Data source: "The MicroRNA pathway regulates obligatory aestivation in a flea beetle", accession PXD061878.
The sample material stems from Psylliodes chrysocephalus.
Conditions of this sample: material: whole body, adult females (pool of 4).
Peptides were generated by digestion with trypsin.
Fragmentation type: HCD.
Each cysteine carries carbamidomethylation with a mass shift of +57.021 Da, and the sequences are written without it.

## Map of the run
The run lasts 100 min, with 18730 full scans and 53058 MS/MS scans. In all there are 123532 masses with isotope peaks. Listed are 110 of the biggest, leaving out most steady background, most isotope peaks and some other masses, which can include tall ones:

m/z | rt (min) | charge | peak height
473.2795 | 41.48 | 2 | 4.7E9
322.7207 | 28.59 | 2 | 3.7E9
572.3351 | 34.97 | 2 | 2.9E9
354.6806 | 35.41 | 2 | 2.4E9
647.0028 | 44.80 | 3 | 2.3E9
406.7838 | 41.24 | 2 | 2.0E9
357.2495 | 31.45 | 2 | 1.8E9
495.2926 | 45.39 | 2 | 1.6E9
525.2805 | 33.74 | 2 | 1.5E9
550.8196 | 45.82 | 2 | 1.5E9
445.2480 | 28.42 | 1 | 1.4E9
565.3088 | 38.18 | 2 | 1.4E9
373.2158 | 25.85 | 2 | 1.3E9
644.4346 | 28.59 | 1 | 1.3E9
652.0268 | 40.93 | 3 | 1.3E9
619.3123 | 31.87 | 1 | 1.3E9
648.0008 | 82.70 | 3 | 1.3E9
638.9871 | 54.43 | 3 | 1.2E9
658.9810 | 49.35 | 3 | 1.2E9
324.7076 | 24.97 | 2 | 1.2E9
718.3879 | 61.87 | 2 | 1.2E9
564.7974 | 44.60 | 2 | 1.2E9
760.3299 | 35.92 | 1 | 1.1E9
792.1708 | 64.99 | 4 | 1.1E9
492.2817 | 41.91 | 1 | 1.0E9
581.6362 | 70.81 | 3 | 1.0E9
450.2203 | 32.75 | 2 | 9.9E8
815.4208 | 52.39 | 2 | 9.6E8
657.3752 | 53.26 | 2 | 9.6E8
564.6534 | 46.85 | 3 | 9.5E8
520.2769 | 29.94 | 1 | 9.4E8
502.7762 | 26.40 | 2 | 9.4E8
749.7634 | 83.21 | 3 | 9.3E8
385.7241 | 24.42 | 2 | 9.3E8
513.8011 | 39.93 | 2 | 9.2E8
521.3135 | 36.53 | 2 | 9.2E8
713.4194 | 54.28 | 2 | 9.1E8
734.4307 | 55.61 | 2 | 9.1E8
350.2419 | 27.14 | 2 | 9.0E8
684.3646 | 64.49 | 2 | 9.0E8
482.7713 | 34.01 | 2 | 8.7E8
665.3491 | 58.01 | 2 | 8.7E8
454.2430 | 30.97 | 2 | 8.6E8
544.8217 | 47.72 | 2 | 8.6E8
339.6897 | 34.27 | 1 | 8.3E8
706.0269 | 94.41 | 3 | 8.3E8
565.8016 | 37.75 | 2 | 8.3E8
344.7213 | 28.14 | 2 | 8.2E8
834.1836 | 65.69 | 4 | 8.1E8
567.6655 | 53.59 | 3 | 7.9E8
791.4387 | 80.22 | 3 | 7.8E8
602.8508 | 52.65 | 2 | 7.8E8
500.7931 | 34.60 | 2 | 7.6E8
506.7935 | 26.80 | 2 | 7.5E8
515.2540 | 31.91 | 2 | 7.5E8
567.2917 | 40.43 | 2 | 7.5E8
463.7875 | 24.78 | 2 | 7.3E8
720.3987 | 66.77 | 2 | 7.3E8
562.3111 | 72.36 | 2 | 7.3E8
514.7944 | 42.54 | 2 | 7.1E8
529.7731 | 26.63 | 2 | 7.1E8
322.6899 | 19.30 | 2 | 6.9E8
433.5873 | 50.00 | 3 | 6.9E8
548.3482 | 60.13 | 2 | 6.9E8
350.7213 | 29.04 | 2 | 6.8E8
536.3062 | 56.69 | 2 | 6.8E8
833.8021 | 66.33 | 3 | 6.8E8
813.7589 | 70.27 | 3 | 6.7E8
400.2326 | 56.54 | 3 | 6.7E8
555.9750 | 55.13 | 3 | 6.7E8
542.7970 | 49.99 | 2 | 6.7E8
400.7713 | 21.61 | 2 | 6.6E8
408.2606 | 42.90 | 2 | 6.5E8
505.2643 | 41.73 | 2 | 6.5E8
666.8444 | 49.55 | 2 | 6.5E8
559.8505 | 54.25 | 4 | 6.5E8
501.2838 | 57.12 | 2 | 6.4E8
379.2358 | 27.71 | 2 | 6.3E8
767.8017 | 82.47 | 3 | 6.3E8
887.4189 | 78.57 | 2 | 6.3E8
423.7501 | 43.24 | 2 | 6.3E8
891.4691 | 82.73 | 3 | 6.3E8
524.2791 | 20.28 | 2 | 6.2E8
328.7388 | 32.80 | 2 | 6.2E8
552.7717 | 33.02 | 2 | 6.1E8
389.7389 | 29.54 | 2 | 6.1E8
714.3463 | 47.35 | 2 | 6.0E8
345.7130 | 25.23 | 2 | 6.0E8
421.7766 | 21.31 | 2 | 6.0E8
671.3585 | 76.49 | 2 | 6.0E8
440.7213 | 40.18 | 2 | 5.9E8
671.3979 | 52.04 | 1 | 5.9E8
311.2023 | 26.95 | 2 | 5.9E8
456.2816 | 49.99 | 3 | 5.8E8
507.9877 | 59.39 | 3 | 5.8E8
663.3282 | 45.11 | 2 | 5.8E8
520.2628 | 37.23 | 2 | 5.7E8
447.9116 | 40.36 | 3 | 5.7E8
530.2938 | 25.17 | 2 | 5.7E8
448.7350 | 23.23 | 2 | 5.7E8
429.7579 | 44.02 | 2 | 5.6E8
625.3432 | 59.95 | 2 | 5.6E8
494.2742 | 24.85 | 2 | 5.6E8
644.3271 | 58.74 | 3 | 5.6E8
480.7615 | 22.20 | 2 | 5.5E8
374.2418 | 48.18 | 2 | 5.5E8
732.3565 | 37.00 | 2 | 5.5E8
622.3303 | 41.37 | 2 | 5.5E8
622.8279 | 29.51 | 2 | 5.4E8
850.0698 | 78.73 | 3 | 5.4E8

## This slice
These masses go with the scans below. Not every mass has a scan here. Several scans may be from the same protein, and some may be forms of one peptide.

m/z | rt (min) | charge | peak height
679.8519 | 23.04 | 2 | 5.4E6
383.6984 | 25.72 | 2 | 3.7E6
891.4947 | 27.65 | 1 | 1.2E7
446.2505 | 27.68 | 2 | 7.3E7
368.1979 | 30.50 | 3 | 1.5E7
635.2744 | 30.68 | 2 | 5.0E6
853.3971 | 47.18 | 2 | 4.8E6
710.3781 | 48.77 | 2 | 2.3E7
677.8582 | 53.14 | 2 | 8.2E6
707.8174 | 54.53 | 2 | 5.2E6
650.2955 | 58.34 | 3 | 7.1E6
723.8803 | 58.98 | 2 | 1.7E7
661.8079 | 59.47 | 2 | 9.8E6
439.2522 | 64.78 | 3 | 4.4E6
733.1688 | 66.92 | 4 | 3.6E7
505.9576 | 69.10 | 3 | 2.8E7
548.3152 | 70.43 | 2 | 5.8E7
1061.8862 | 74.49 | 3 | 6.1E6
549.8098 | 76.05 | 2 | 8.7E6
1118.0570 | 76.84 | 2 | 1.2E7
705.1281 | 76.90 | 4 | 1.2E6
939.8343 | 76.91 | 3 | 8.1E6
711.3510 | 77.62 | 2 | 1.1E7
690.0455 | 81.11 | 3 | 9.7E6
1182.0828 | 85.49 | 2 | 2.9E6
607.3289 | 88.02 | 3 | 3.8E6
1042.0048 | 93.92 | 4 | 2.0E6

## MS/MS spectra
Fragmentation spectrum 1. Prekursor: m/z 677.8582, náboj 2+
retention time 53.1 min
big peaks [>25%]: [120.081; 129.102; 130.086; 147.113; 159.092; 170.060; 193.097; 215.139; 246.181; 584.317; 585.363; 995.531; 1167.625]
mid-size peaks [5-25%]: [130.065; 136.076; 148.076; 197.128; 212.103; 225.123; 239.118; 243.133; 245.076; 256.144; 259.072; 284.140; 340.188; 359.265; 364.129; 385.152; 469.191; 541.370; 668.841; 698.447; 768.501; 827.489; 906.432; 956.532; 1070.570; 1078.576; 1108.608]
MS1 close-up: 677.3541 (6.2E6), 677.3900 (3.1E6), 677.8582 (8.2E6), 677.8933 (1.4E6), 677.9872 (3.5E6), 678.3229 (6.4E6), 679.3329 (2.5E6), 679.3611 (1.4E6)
Matched peaks: 147.113: y1+ | 159.092: W immonium | 585.363: y5+ | 584.317: y10++ | 129.102: y1-H2O+ | 215.139: EL-CO internal | 246.181: y2+ | 130.086: y1-NH3+ | 1167.625: y10+ | 956.532: y8+ | 1070.570: y9+ | 698.447: y6+ | 243.133: EL internal | 827.489: y7+ | 225.123: EL-H2O internal | 284.140: b2+ | 359.265: y3+ | 340.188: ELP internal | 212.103: PN internal | 668.841: precursor-NH3++ | 256.144: a2+
First choice: WPNEELPEIVK as its M+1 isotope
Estimated confidence: almost certain

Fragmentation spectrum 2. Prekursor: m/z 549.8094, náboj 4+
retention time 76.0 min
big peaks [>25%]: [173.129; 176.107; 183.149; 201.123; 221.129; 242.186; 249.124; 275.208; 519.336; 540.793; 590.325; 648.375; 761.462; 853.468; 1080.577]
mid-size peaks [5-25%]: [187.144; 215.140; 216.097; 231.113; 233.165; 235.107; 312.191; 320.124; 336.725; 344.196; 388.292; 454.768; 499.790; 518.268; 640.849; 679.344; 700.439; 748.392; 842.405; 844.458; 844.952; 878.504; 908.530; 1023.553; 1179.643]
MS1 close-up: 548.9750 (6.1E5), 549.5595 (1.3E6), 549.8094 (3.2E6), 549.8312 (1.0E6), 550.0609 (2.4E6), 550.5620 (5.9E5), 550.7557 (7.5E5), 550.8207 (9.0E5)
Matched peaks: 1080.577: y9+ | 221.129: a2+ | 648.375: y5+ | 540.793: y9++ | 249.124: b2+ | 173.129: TV-CO internal | 853.468: y15++ | 519.336: y4+ | 242.186: LK internal | 761.462: y6+ | 590.325: y10++ | 201.123: TV internal | 275.208: y2+ | 908.530: y7+ | 454.768: y7++ | 187.144: TL-CO internal | 388.292: y3+ | 844.952: y15-NH3++ | 700.439: b6+ | 216.097: TN internal | 231.113: b2-H2O+ | 1179.643: y10+ | 499.790: b9-H2O++ | 844.458: y15-H2O++ | 640.849: y11++ | 748.392: y13++ | 1023.553: y8+ | 312.191: PIT internal | 344.196: b3-H2O+ | 215.140: TL internal | 320.124: GDF internal
First choice: FTLKPITNTVGDFLEMLKK as its M+1 isotope
Estimated confidence: almost certain

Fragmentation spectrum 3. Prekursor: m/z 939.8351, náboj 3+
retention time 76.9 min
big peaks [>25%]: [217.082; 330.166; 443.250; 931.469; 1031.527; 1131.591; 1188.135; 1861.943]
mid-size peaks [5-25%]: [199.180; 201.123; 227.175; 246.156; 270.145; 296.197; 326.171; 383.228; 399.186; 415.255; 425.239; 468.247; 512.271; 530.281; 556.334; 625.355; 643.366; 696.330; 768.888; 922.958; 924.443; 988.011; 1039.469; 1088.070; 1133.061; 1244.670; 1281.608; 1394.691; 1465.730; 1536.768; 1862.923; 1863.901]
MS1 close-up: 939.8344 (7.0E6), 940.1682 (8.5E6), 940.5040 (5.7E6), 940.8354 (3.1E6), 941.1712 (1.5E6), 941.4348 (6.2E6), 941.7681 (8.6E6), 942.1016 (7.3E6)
Matched peaks: 931.469: y17++ | 330.166: b3+ | 1131.591: y21++ | 217.082: b2+ | 1031.527: y19++ | 443.250: b4+ | 1188.135: y22++ | 1861.943: y17+ | 988.011: y18++ | 1088.070: y20++ | 625.355: b6-H2O+ | 1281.608: y11+ | 415.255: a4+ | 1039.469: y9+ | 556.334: b5+ | 1394.691: y12+ | 326.171: PID internal | 696.330: y6+ | 1536.768: y14+ | 199.180: LI-CO internal | 468.247: PIDAA internal | 922.958: y17-NH3++ | 768.888: y14++ | 246.156: y2+ | 227.175: LI internal | 924.443: y8+ | 425.239: b4-H2O+ | 1465.730: y13+ | 643.366: b6+ | 201.123: LS internal | 1244.670: y23++
First choice: SELILSLSIPIDAAINKDEVSAYEAR
Estimated confidence: almost certain

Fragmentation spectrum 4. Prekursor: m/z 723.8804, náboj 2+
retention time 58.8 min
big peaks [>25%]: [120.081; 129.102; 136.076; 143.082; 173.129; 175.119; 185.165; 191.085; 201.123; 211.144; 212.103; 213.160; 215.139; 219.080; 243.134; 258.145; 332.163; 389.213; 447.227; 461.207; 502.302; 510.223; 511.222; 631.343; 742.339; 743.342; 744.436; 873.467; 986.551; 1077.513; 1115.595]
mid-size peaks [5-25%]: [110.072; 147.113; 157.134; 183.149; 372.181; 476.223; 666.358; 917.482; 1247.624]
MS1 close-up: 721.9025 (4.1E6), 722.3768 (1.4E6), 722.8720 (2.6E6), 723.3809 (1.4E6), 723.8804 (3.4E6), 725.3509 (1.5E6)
Matched peaks: 219.080: b2+ | 191.085: a2+ | 986.551: y8+ | 873.467: y7+ | 258.145: y2-NH3+ | 129.102: y1-H2O+ | 332.163: b3+ | 389.213: y3+ | 1115.595: y9+ | 461.207: b4+ | 631.343: y5+ | 502.302: y4+ | 147.113: y1+
First choice: SMLELELELNQK
Estimated confidence: almost certain

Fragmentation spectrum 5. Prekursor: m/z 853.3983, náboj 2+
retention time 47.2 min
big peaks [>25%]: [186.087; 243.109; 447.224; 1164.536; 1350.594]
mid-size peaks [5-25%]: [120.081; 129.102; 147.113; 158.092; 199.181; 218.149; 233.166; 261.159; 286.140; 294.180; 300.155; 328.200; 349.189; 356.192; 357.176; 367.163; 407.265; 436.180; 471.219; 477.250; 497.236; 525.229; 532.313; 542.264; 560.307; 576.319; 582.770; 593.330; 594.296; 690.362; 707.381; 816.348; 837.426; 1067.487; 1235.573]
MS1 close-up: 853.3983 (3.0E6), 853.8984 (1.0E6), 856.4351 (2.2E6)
Matched peaks: 1164.536: y10+ | 186.087: b2+ | 243.109: b3+ | 1350.594: y12+ | 1235.573: y11+ | 477.250: y4+ | 582.770: y10++ | 300.155: LDA internal | 286.140: GLD internal | 158.092: a2+ | 129.102: y1-H2O+ | 147.113: y1+ | 525.229: b6-NH3+ | 357.176: AGLD internal | 349.189: y3+ | 471.219: b5+ | 218.149: y2+ | 690.362: y6+ | 356.192: b4+ | 837.426: y7+ | 1067.487: y9+ | 120.081: F immonium | 542.264: b6+ | 328.200: a4+ | 576.319: y5+
First choice: NAGLDAPDDFNVQMAK
Estimated confidence: almost certain

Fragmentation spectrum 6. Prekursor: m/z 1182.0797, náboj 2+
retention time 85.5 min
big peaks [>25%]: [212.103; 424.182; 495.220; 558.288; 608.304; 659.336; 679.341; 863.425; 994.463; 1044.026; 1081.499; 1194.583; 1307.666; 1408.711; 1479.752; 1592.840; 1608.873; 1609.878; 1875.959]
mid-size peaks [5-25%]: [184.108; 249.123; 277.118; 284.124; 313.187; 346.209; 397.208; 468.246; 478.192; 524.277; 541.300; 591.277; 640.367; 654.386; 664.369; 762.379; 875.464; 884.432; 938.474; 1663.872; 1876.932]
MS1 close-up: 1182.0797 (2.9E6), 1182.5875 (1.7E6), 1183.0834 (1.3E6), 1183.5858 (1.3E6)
Matched peaks: 558.288: y5+ | 1194.583: y11+ | 212.103: PN internal | 1081.499: y10+ | 1479.752: y14+ | 1408.711: y13+ | 863.425: y8+ | 1875.959: y18+ | 1307.666: y12+ | 1044.026: y20++ | 659.336: y6+ | 1592.840: y15+ | 608.304: PNPDAL internal | 424.182: PNPD internal | 495.220: PNPDA internal | 994.463: y9+ | 284.124: PDA internal | 277.118: b2+ | 397.208: PDAL internal | 938.474: y18++ | 1663.872: y16+ | 249.123: a2+ | 468.246: PDALA internal | 184.108: PN-CO internal | 346.209: y3+
First choice: FEPNPDALATIISMGFTPDQAK
Estimated confidence: almost certain

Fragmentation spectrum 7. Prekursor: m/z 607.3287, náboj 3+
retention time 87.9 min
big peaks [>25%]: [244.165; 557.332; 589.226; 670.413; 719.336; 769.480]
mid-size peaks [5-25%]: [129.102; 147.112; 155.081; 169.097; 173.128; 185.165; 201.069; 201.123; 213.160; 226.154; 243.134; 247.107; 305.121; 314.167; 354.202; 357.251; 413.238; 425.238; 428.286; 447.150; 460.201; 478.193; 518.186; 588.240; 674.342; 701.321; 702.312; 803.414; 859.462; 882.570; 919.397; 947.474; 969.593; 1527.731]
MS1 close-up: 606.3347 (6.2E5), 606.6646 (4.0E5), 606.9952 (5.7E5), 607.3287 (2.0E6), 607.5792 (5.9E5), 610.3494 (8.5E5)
Matched peaks: none made
First choice: not identified

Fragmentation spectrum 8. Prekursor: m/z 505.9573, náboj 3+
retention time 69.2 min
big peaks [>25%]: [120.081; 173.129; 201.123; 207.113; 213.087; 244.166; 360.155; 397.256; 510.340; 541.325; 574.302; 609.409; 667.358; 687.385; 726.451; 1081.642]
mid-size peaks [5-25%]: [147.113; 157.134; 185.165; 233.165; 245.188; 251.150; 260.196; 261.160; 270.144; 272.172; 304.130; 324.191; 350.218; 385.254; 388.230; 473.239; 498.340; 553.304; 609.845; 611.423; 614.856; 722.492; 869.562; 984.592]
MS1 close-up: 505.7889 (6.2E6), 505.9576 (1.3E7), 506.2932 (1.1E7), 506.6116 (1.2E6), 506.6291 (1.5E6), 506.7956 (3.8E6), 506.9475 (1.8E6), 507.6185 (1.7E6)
Matched peaks: 120.081: F immonium | 541.325: y9++ | 609.409: y5+ | 173.129: a2+ | 213.087: PD internal | 1081.642: y9+ | 510.340: y4+ | 397.256: y3+ | 201.123: b2+ | 360.155: FPD internal | 722.492: y6+ | 261.160: FL internal | 251.150: IH internal | 233.165: FL-CO internal | 869.562: y7+ | 350.218: VIH internal | 984.592: y8+ | 260.196: y2+ | 270.144: b3-H2O+ | 147.113: y1+ | 473.239: PDFL internal | 614.856: y10++
First choice: LSSFPDFLVIHLK
Estimated confidence: almost certain
Likely also present: DGLDLLIPR, 2+, precursor 506.29. Ions: 272.172: y2+ | 385.254: y3+ | 498.340: y4+ | 611.423: y5+ | 726.451: y6+

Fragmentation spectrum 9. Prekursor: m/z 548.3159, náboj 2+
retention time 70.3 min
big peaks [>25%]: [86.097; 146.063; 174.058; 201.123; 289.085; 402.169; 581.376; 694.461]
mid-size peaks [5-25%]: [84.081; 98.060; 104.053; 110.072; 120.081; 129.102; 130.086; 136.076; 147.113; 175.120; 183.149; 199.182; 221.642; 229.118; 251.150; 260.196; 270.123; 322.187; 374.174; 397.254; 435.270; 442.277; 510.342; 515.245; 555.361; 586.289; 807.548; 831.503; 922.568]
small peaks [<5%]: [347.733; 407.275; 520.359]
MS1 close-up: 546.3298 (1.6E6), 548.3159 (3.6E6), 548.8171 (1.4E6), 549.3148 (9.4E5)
Matched peaks: 86.097: L/I immonium | 694.461: y6+ | 581.376: y5+ | 174.058: b1+ | 289.085: b2+ | 146.063: a1+ | 201.123: DI-CO internal | 402.169: b3+ | 397.254: y3+ | 374.174: a3+ | 922.568: y8+ | 435.270: IALH internal | 510.342: y4+ | 104.053: M immonium | 322.187: ALH internal | 110.072: H immonium | 251.150: LH internal | 260.196: y2+ | 807.548: y7+ | 147.113: y1+ | 229.118: DI internal | 129.102: y1-H2O+ | 84.081: K-NH3 immonium | 586.289: b5+ | 130.086: y1-NH3+ | 347.733: y6++
First choice: (+42.01)-MDIIALHLK
Estimated confidence: almost certain

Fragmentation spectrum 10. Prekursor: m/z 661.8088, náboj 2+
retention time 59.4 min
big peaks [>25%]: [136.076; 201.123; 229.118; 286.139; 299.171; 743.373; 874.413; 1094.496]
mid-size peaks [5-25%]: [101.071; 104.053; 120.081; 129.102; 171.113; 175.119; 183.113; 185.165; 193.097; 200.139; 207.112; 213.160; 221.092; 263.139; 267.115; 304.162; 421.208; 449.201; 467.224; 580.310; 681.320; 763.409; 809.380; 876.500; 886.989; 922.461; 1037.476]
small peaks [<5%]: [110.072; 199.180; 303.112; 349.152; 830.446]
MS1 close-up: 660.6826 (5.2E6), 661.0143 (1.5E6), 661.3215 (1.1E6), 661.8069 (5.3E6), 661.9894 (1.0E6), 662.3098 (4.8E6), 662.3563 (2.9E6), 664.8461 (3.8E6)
Matched peaks: 201.123: a2+ | 1094.496: y8+ | 874.413: y6+ | 286.139: b3+ | 743.373: y5+ | 229.118: b2+ | 136.076: Y immonium | 175.119: y1+ | 580.310: y4+ | 467.224: y3+ | 193.097: GY-CO internal | 1037.476: y7+ | 421.208: a4+ | 304.162: y2+ | 171.113: LG internal | 449.201: b4+ | 221.092: GY internal | 104.053: M immonium
First choice: DLGYMYLYER
Estimated confidence: almost certain

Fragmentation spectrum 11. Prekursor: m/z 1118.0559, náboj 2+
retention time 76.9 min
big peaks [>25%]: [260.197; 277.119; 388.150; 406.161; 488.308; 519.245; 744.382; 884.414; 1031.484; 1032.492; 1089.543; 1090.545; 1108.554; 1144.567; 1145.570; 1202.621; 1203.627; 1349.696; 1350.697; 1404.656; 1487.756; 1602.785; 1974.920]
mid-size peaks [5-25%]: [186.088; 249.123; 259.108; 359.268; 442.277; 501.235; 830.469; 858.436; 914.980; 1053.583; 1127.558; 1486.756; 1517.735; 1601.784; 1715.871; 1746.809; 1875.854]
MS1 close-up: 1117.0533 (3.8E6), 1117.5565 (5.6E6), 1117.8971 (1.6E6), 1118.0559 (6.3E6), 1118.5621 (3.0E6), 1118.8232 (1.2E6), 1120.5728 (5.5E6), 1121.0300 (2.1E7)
Matched peaks: 406.161: b3+ | 260.197: y2+ | 1090.545: y10+ M+1 | 1089.543: y10+ | 1203.627: y11+ M+1 | 1145.570: b9+ M+1 | 1350.697: y12+ M+1 | 1202.621: y11+ | 1032.492: b8+ M+1 | 1602.785: y14+ M+1 | 1487.756: y13+ M+1 | 519.245: b4+ | 1031.484: b8+ | 1144.567: b9+ | 488.308: y4+ | 388.150: b3-H2O+ | 884.414: b7+ | 277.119: b2+ | 1349.696: y12+ | 359.268: y3+ | 259.108: b2-H2O+ | 830.469: y7+ | 1601.784: y14+ | 249.123: a2+ | 501.235: b4-H2O+ | 1486.756: y13+
First choice: EFEIIDHFIGSDLNDEVLK as its M+2 isotope
Estimated confidence: highly likely

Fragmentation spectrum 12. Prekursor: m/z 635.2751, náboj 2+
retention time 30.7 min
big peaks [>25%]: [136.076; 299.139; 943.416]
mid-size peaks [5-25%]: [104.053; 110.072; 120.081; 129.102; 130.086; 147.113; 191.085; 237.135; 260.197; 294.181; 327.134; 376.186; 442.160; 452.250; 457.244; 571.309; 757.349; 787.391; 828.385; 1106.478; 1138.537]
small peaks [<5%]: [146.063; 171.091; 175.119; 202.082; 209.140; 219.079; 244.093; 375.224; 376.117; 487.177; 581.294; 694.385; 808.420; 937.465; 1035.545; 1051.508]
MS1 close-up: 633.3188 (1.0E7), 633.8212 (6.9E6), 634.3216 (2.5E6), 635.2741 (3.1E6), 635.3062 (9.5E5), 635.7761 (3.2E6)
Matched peaks: 136.076: Y immonium | 299.139: a2+ | 943.416: y8+ | 147.113: y1+ | 828.385: y7+ | 129.102: y1-H2O+ | 294.181: y2+ | 1106.478: y9+ | 757.349: y6+ | 442.160: b3+ | 327.134: b2+ | 457.244: y3+ | 120.081: F immonium | 130.086: y1-NH3+ | 244.093: NE internal
First choice: YYDAGNEYFK
Estimated confidence: almost certain

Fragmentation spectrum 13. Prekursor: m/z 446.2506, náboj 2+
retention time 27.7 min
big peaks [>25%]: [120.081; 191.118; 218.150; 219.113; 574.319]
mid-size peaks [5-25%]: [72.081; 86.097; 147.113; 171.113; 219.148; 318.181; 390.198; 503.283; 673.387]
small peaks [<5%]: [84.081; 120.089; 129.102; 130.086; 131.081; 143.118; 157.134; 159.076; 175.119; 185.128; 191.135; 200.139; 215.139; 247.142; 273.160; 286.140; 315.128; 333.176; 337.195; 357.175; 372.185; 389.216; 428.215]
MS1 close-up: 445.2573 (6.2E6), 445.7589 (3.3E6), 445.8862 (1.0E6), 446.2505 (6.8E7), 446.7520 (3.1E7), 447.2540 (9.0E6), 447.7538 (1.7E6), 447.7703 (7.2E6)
Matched peaks: 191.118: a2+ | 219.113: b2+ | 120.081: F immonium | 574.319: y6+ | 218.150: y2+ | 673.387: y7+ | 503.283: y5+ | 72.081: V immonium | 390.198: y4+ | 318.181: b3+ | 86.097: L/I immonium | 219.148: FV-CO internal | 171.113: VA internal | 147.113: y1+ | 143.118: VA-CO internal | 129.102: y1-H2O+ | 389.216: b4+ | 286.140: IGD internal | 333.176: y3+ | 247.142: FV internal | 357.175: AIGD internal | 185.128: AI internal | 84.081: K-NH3 immonium | 200.139: y2-H2O+ | 157.134: AI-CO internal | 337.195: y7++ | 130.086: y1-NH3+ | 372.185: y4-H2O+
First choice: AFVAIGDAK
Estimated confidence: almost certain

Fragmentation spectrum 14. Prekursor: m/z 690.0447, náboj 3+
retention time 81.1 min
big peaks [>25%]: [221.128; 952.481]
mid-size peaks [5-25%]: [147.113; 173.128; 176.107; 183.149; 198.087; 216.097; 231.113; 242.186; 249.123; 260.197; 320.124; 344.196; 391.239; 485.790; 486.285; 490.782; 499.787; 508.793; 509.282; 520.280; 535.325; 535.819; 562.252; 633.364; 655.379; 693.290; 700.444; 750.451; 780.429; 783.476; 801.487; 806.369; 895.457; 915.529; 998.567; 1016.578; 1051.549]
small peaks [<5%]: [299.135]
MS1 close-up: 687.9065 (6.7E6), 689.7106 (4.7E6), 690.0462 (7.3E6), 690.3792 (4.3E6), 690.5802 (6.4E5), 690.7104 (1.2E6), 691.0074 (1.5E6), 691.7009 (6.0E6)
Matched peaks: 952.481: y8+ | 221.128: a2+ | 249.123: b2+ | 499.787: b9-H2O++ | 1051.549: y9+ | 780.429: y6+ | 391.239: y3+ | 998.567: b9-H2O+ | 915.529: b8+ | 1016.578: b9+ | 520.280: y4+ | 344.196: b3-H2O+ | 895.457: y7+ | 801.487: b7+ | 633.364: y5+ | 508.793: b9++ | 700.444: b6+ | 260.197: y2+ | 147.113: y1+ | 242.186: y2-H2O+ | 231.113: b2-H2O+ | 216.097: TN internal | 320.124: GDF internal | 198.087: TN-H2O internal | 783.476: b7-H2O+
First choice: FTLKPITNTVGDFLEMLK as its M+1 isotope
Estimated confidence: almost certain

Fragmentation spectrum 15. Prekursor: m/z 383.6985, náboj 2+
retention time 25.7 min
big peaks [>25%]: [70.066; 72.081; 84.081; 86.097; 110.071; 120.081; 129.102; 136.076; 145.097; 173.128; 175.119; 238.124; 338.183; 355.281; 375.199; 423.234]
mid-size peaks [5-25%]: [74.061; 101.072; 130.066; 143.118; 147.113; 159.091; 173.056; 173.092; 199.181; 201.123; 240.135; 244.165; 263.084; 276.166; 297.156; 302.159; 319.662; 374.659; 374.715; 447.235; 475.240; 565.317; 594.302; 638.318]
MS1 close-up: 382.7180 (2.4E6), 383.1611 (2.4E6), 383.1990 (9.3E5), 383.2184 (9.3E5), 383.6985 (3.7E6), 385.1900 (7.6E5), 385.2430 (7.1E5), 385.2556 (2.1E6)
Matched peaks: none made
First choice: unassigned

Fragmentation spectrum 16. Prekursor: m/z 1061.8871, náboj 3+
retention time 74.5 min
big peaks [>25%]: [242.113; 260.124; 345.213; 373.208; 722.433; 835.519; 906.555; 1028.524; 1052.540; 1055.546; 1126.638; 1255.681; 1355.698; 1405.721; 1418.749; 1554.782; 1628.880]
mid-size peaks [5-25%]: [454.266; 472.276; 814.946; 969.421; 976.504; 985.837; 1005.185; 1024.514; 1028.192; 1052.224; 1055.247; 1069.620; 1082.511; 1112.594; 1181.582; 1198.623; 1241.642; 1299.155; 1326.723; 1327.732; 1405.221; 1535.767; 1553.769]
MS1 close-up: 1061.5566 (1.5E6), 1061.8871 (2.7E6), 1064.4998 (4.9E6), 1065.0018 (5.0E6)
Matched peaks: none made
First choice: unassigned

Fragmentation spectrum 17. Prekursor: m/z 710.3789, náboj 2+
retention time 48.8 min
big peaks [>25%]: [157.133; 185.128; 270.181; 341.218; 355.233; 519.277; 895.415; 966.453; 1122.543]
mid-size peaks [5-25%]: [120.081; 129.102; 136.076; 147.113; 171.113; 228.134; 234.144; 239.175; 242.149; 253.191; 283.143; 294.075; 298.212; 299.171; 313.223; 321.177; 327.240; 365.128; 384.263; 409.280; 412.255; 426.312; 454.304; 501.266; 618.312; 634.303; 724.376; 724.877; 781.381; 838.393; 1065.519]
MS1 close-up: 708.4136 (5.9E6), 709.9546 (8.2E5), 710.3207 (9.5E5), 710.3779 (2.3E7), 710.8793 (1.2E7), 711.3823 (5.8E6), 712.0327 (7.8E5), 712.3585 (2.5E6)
Matched peaks: 519.277: y5+ | 966.453: y10+ | 895.415: y9+ | 185.128: b2+ | 341.218: AIGV internal | 1122.543: y12+ | 270.181: IGV internal | 355.233: b4+ | 157.133: a2+ | 838.393: y8+ | 242.149: AIG internal | 171.113: IG internal | 129.102: y1-H2O+ | 1065.519: y11+ | 120.081: F immonium | 634.303: y6+ | 321.177: y3+ | 501.266: y5-H2O+ | 454.304: b5+ | 228.134: GVA internal | 298.212: b3+ | 234.144: y2+ | 327.240: a4+ | 618.312: y13++ | 147.113: y1+
First choice: LAIGVAGGFDPTSSK
Estimated confidence: almost certain

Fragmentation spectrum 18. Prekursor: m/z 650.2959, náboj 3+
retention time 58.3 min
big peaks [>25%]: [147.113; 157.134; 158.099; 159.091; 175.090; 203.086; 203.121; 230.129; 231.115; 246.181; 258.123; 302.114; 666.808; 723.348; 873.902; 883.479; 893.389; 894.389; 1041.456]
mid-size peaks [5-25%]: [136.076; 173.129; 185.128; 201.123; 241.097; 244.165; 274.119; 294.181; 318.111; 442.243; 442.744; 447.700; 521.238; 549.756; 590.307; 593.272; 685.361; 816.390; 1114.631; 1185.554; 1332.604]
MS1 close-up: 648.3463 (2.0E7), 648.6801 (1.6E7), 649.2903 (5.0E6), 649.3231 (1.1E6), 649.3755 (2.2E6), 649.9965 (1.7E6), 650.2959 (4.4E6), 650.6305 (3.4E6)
Matched peaks: 175.090: a2+ | 159.091: W immonium | 246.181: y2+ | 147.113: y1+ | 666.808: y11++ | 873.902: y14++ | 723.348: y12++ | 203.086: b2+ | 318.111: b3+ | 549.756: y9++ | 593.272: y10++ | 816.390: y13++ | 1332.604: y11+
First choice: AMDWIFSHQDELDDVK
Estimated confidence: almost certain

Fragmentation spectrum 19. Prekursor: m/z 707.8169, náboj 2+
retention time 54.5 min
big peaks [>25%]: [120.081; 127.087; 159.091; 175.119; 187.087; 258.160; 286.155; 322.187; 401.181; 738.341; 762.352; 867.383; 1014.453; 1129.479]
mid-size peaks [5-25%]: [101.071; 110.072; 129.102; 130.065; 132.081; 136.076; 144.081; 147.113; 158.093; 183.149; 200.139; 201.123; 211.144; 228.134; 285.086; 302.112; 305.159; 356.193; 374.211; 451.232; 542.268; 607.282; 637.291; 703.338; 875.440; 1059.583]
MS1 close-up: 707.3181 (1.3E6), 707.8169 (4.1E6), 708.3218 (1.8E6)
Matched peaks: 1129.479: y9+ | 1014.453: y8+ | 258.160: a2+ | 738.341: y6+ | 159.091: W immonium | 175.119: y1+ | 120.081: F immonium | 286.155: b2+ | 401.181: b3+ | 867.383: y7+ | 637.291: y5+ | 302.112: WD internal | 158.093: y1-NH3+ | 451.232: y3+
First choice: VWDFETGEFER
Estimated confidence: almost certain

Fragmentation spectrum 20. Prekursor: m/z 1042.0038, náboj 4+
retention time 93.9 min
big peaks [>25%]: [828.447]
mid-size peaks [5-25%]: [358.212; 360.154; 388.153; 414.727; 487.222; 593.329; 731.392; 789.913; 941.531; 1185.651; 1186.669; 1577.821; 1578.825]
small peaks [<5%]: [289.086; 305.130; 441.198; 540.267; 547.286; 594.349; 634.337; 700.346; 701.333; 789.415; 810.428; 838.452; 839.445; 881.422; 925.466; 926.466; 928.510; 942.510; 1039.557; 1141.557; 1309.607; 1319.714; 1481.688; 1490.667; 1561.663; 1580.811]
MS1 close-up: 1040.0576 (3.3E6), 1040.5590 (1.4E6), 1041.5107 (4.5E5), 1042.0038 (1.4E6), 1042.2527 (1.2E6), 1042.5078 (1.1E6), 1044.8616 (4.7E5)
Matched peaks: 828.447: y8+ | 414.727: y8++ | 1185.651: y11+ | 360.154: DPF internal | 731.392: y7+ | 593.329: y11++ | 358.212: PFI internal | 941.531: y9+ | 810.428: y8-H2O+ | 634.337: y6+ | 700.346: b7-H2O+ | 547.286: b5+ | 701.333: b7-NH3+ | 1141.557: b22-NH3++
First choice: AIFNTGNSGLEAATAWIMEHIADSDFTDPFIPPGLETSK as its M+1 isotope
Estimated confidence: about even

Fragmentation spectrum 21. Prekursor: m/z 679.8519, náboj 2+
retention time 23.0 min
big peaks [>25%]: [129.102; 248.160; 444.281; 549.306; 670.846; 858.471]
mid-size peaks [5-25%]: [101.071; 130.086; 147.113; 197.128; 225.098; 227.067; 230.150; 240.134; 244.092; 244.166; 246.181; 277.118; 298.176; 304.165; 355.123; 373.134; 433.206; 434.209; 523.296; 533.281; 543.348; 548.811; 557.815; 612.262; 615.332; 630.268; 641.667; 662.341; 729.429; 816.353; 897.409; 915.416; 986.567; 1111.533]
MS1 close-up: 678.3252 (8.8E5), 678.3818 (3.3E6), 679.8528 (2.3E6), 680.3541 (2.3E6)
Matched peaks: 444.281: y4+ | 248.160: y2+ | 670.846: precursor-H2O++ | 129.102: y1-H2O+ | 549.306: y9-NH3++ | 858.471: y7+ | 147.113: y1+ | 915.416: b7+ | 548.811: y9-H2O++ | 729.429: y6+ | 897.409: b7-H2O+ | 986.567: y8+ | 612.262: b5-H2O+ | 557.815: y9++ | 630.268: b5+ | 543.348: y5+ | 101.071: Q immonium | 230.150: y2-H2O+ | 615.332: y10++ | 298.176: PVT internal | 373.134: b3+ | 130.086: y1-NH3+ | 227.067: b2-H2O+ | 197.128: VP internal | 355.123: b3-H2O+ | 816.353: b6+ | 1111.533: b9+ | 244.092: DQ internal
First choice: EDQKEWVPVTK
Estimated confidence: almost certain

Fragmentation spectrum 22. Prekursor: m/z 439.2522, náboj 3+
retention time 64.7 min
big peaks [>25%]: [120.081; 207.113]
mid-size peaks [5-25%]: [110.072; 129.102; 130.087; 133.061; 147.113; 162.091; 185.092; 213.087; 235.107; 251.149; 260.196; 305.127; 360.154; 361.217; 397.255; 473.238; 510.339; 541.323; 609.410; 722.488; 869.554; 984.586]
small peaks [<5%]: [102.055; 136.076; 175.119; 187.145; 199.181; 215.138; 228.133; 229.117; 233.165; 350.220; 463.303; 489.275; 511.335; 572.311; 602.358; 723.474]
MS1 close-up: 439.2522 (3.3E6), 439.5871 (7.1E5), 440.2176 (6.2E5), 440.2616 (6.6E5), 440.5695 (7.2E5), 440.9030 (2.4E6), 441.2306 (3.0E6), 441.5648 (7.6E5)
Compared with scan 8, this peptide measures about 200.12 Da lighter. Shared peaks include that scan's y2+, y3+, y4+, y5+, y6+, y7+, y8+ and y9++.
Matched peaks: 207.113: a2+ | 120.081: F immonium | 213.087: PD internal | 129.102: y1-H2O+ | 147.113: y1+ | 360.154: FPD internal | 235.107: b2+ | 609.410: y5+ | 397.255: y3+ | 510.339: y4+ | 185.092: PD-CO internal | 869.554: y7+ | 251.149: IH internal | 361.217: y9+++ | 541.323: y9++ | 984.586: y8+ | 130.087: y1-NH3+ | 722.488: y6+ | 260.196: y2+ | 473.238: PDFL internal | 110.072: H immonium | 463.303: LVIH internal | 572.311: PDFLV internal | 350.220: VIH internal
First choice: SFPDFLVIHLK
Estimated confidence: almost certain

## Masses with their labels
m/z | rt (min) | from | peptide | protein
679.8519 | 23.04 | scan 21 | EDQKEWVPVTK | Small ribosomal subunit protein uS5 (A0A9P0G709)
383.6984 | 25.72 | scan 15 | unassigned | -
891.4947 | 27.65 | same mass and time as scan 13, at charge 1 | AFVAIGDAK | Small ribosomal subunit protein uS5 (A0A9P0G709)
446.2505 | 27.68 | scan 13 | AFVAIGDAK | Small ribosomal subunit protein uS5 (A0A9P0G709)
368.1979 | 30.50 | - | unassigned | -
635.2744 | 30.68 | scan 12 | YYDAGNEYFK | Ubiquitin carboxyl-terminal hydrolase (A0A9P0G6Y2)
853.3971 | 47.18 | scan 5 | NAGLDAPDDFNVQMAK | Ubiquitin carboxyl-terminal hydrolase (A0A9P0G6Y2)
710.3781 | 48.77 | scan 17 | LAIGVAGGFDPTSSK | Ubiquitin carboxyl-terminal hydrolase (A0A9P0G6Y2)
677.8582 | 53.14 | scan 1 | WPNEELPEIVK as its M+1 isotope | Ubiquitin carboxyl-terminal hydrolase (A0A9P0G6Y2)
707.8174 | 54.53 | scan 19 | VWDFETGEFER | Lissencephaly-1 homolog (A0A9P0CI39)
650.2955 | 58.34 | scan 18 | AMDWIFSHQDELDDVK | Ubiquitin carboxyl-terminal hydrolase (A0A9P0G6Y2)
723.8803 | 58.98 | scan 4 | SMLELELELNQK | Ubiquitin carboxyl-terminal hydrolase (A0A9P0G6Y2)
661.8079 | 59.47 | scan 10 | DLGYMYLYER | Ubiquitin carboxyl-terminal hydrolase (A0A9P0G6Y2)
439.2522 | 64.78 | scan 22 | SFPDFLVIHLK | Ubiquitin carboxyl-terminal hydrolase (A0A9P0G6Y2)
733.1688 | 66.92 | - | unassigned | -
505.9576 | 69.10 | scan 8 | LSSFPDFLVIHLK | Ubiquitin carboxyl-terminal hydrolase (A0A9P0G6Y2)
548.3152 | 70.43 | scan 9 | (+42.01)-MDIIALHLK | Ubiquitin carboxyl-terminal hydrolase (A0A9P0G6Y2)
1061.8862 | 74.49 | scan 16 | unassigned | -
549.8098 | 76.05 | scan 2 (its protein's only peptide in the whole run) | FTLKPITNTVGDFLEMLKK as its M+1 isotope | Calcium uniporter protein (A0A9P0G3X5) (rests on one peptide)
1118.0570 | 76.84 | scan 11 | EFEIIDHFIGSDLNDEVLK as its M+2 isotope | Small ribosomal subunit protein uS5 (A0A9P0G709)
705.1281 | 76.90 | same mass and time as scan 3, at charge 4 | SELILSLSIPIDAAINKDEVSAYEAR | Ubiquitin carboxyl-terminal hydrolase (A0A9P0G6Y2)
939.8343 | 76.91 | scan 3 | SELILSLSIPIDAAINKDEVSAYEAR | Ubiquitin carboxyl-terminal hydrolase (A0A9P0G6Y2)
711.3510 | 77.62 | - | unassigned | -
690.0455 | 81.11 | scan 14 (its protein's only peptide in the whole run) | FTLKPITNTVGDFLEMLK as its M+1 isotope | Calcium uniporter protein (A0A9P0G3X5) (rests on one peptide)
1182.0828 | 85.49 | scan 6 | FEPNPDALATIISMGFTPDQAK | Ubiquitin carboxyl-terminal hydrolase (A0A9P0G6Y2)
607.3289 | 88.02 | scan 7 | unassigned | -
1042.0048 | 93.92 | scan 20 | AIFNTGNSGLEAATAWIMEHIADSDFTDPFIPPGLETSK as its M+1 isotope (uncertain) | Ubiquitin carboxyl-terminal hydrolase (A0A9P0G6Y2), if the peptide is right

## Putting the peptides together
- Scans 1, 3, 4, 5, 6, 8, 9, 10, 12, 17, 18 and 22: 12 peptides of Ubiquitin carboxyl-terminal hydrolase (PSYICH_LOCUS233, A0A9P0G6Y2). These scans cover residues 1-9, 91-105, 126-136, 285-296, 347-372, 470-495, 551-563, 675-696, 709-724 and 783-792 of its 793 residues. Scan 20 may belong here too.
- Scans 2 and 14: 2 peptides of Calcium uniporter protein (PSYICH_LOCUS2302, A0A9P0G3X5). These scans cover residues 138-156 of its 466 residues.
- Scans 11, 13 and 21: 3 peptides of Small ribosomal subunit protein uS5 (PSYICH_LOCUS2080, A0A9P0G709). These scans cover residues 45-55, 80-98 and 116-124 of its 279 residues.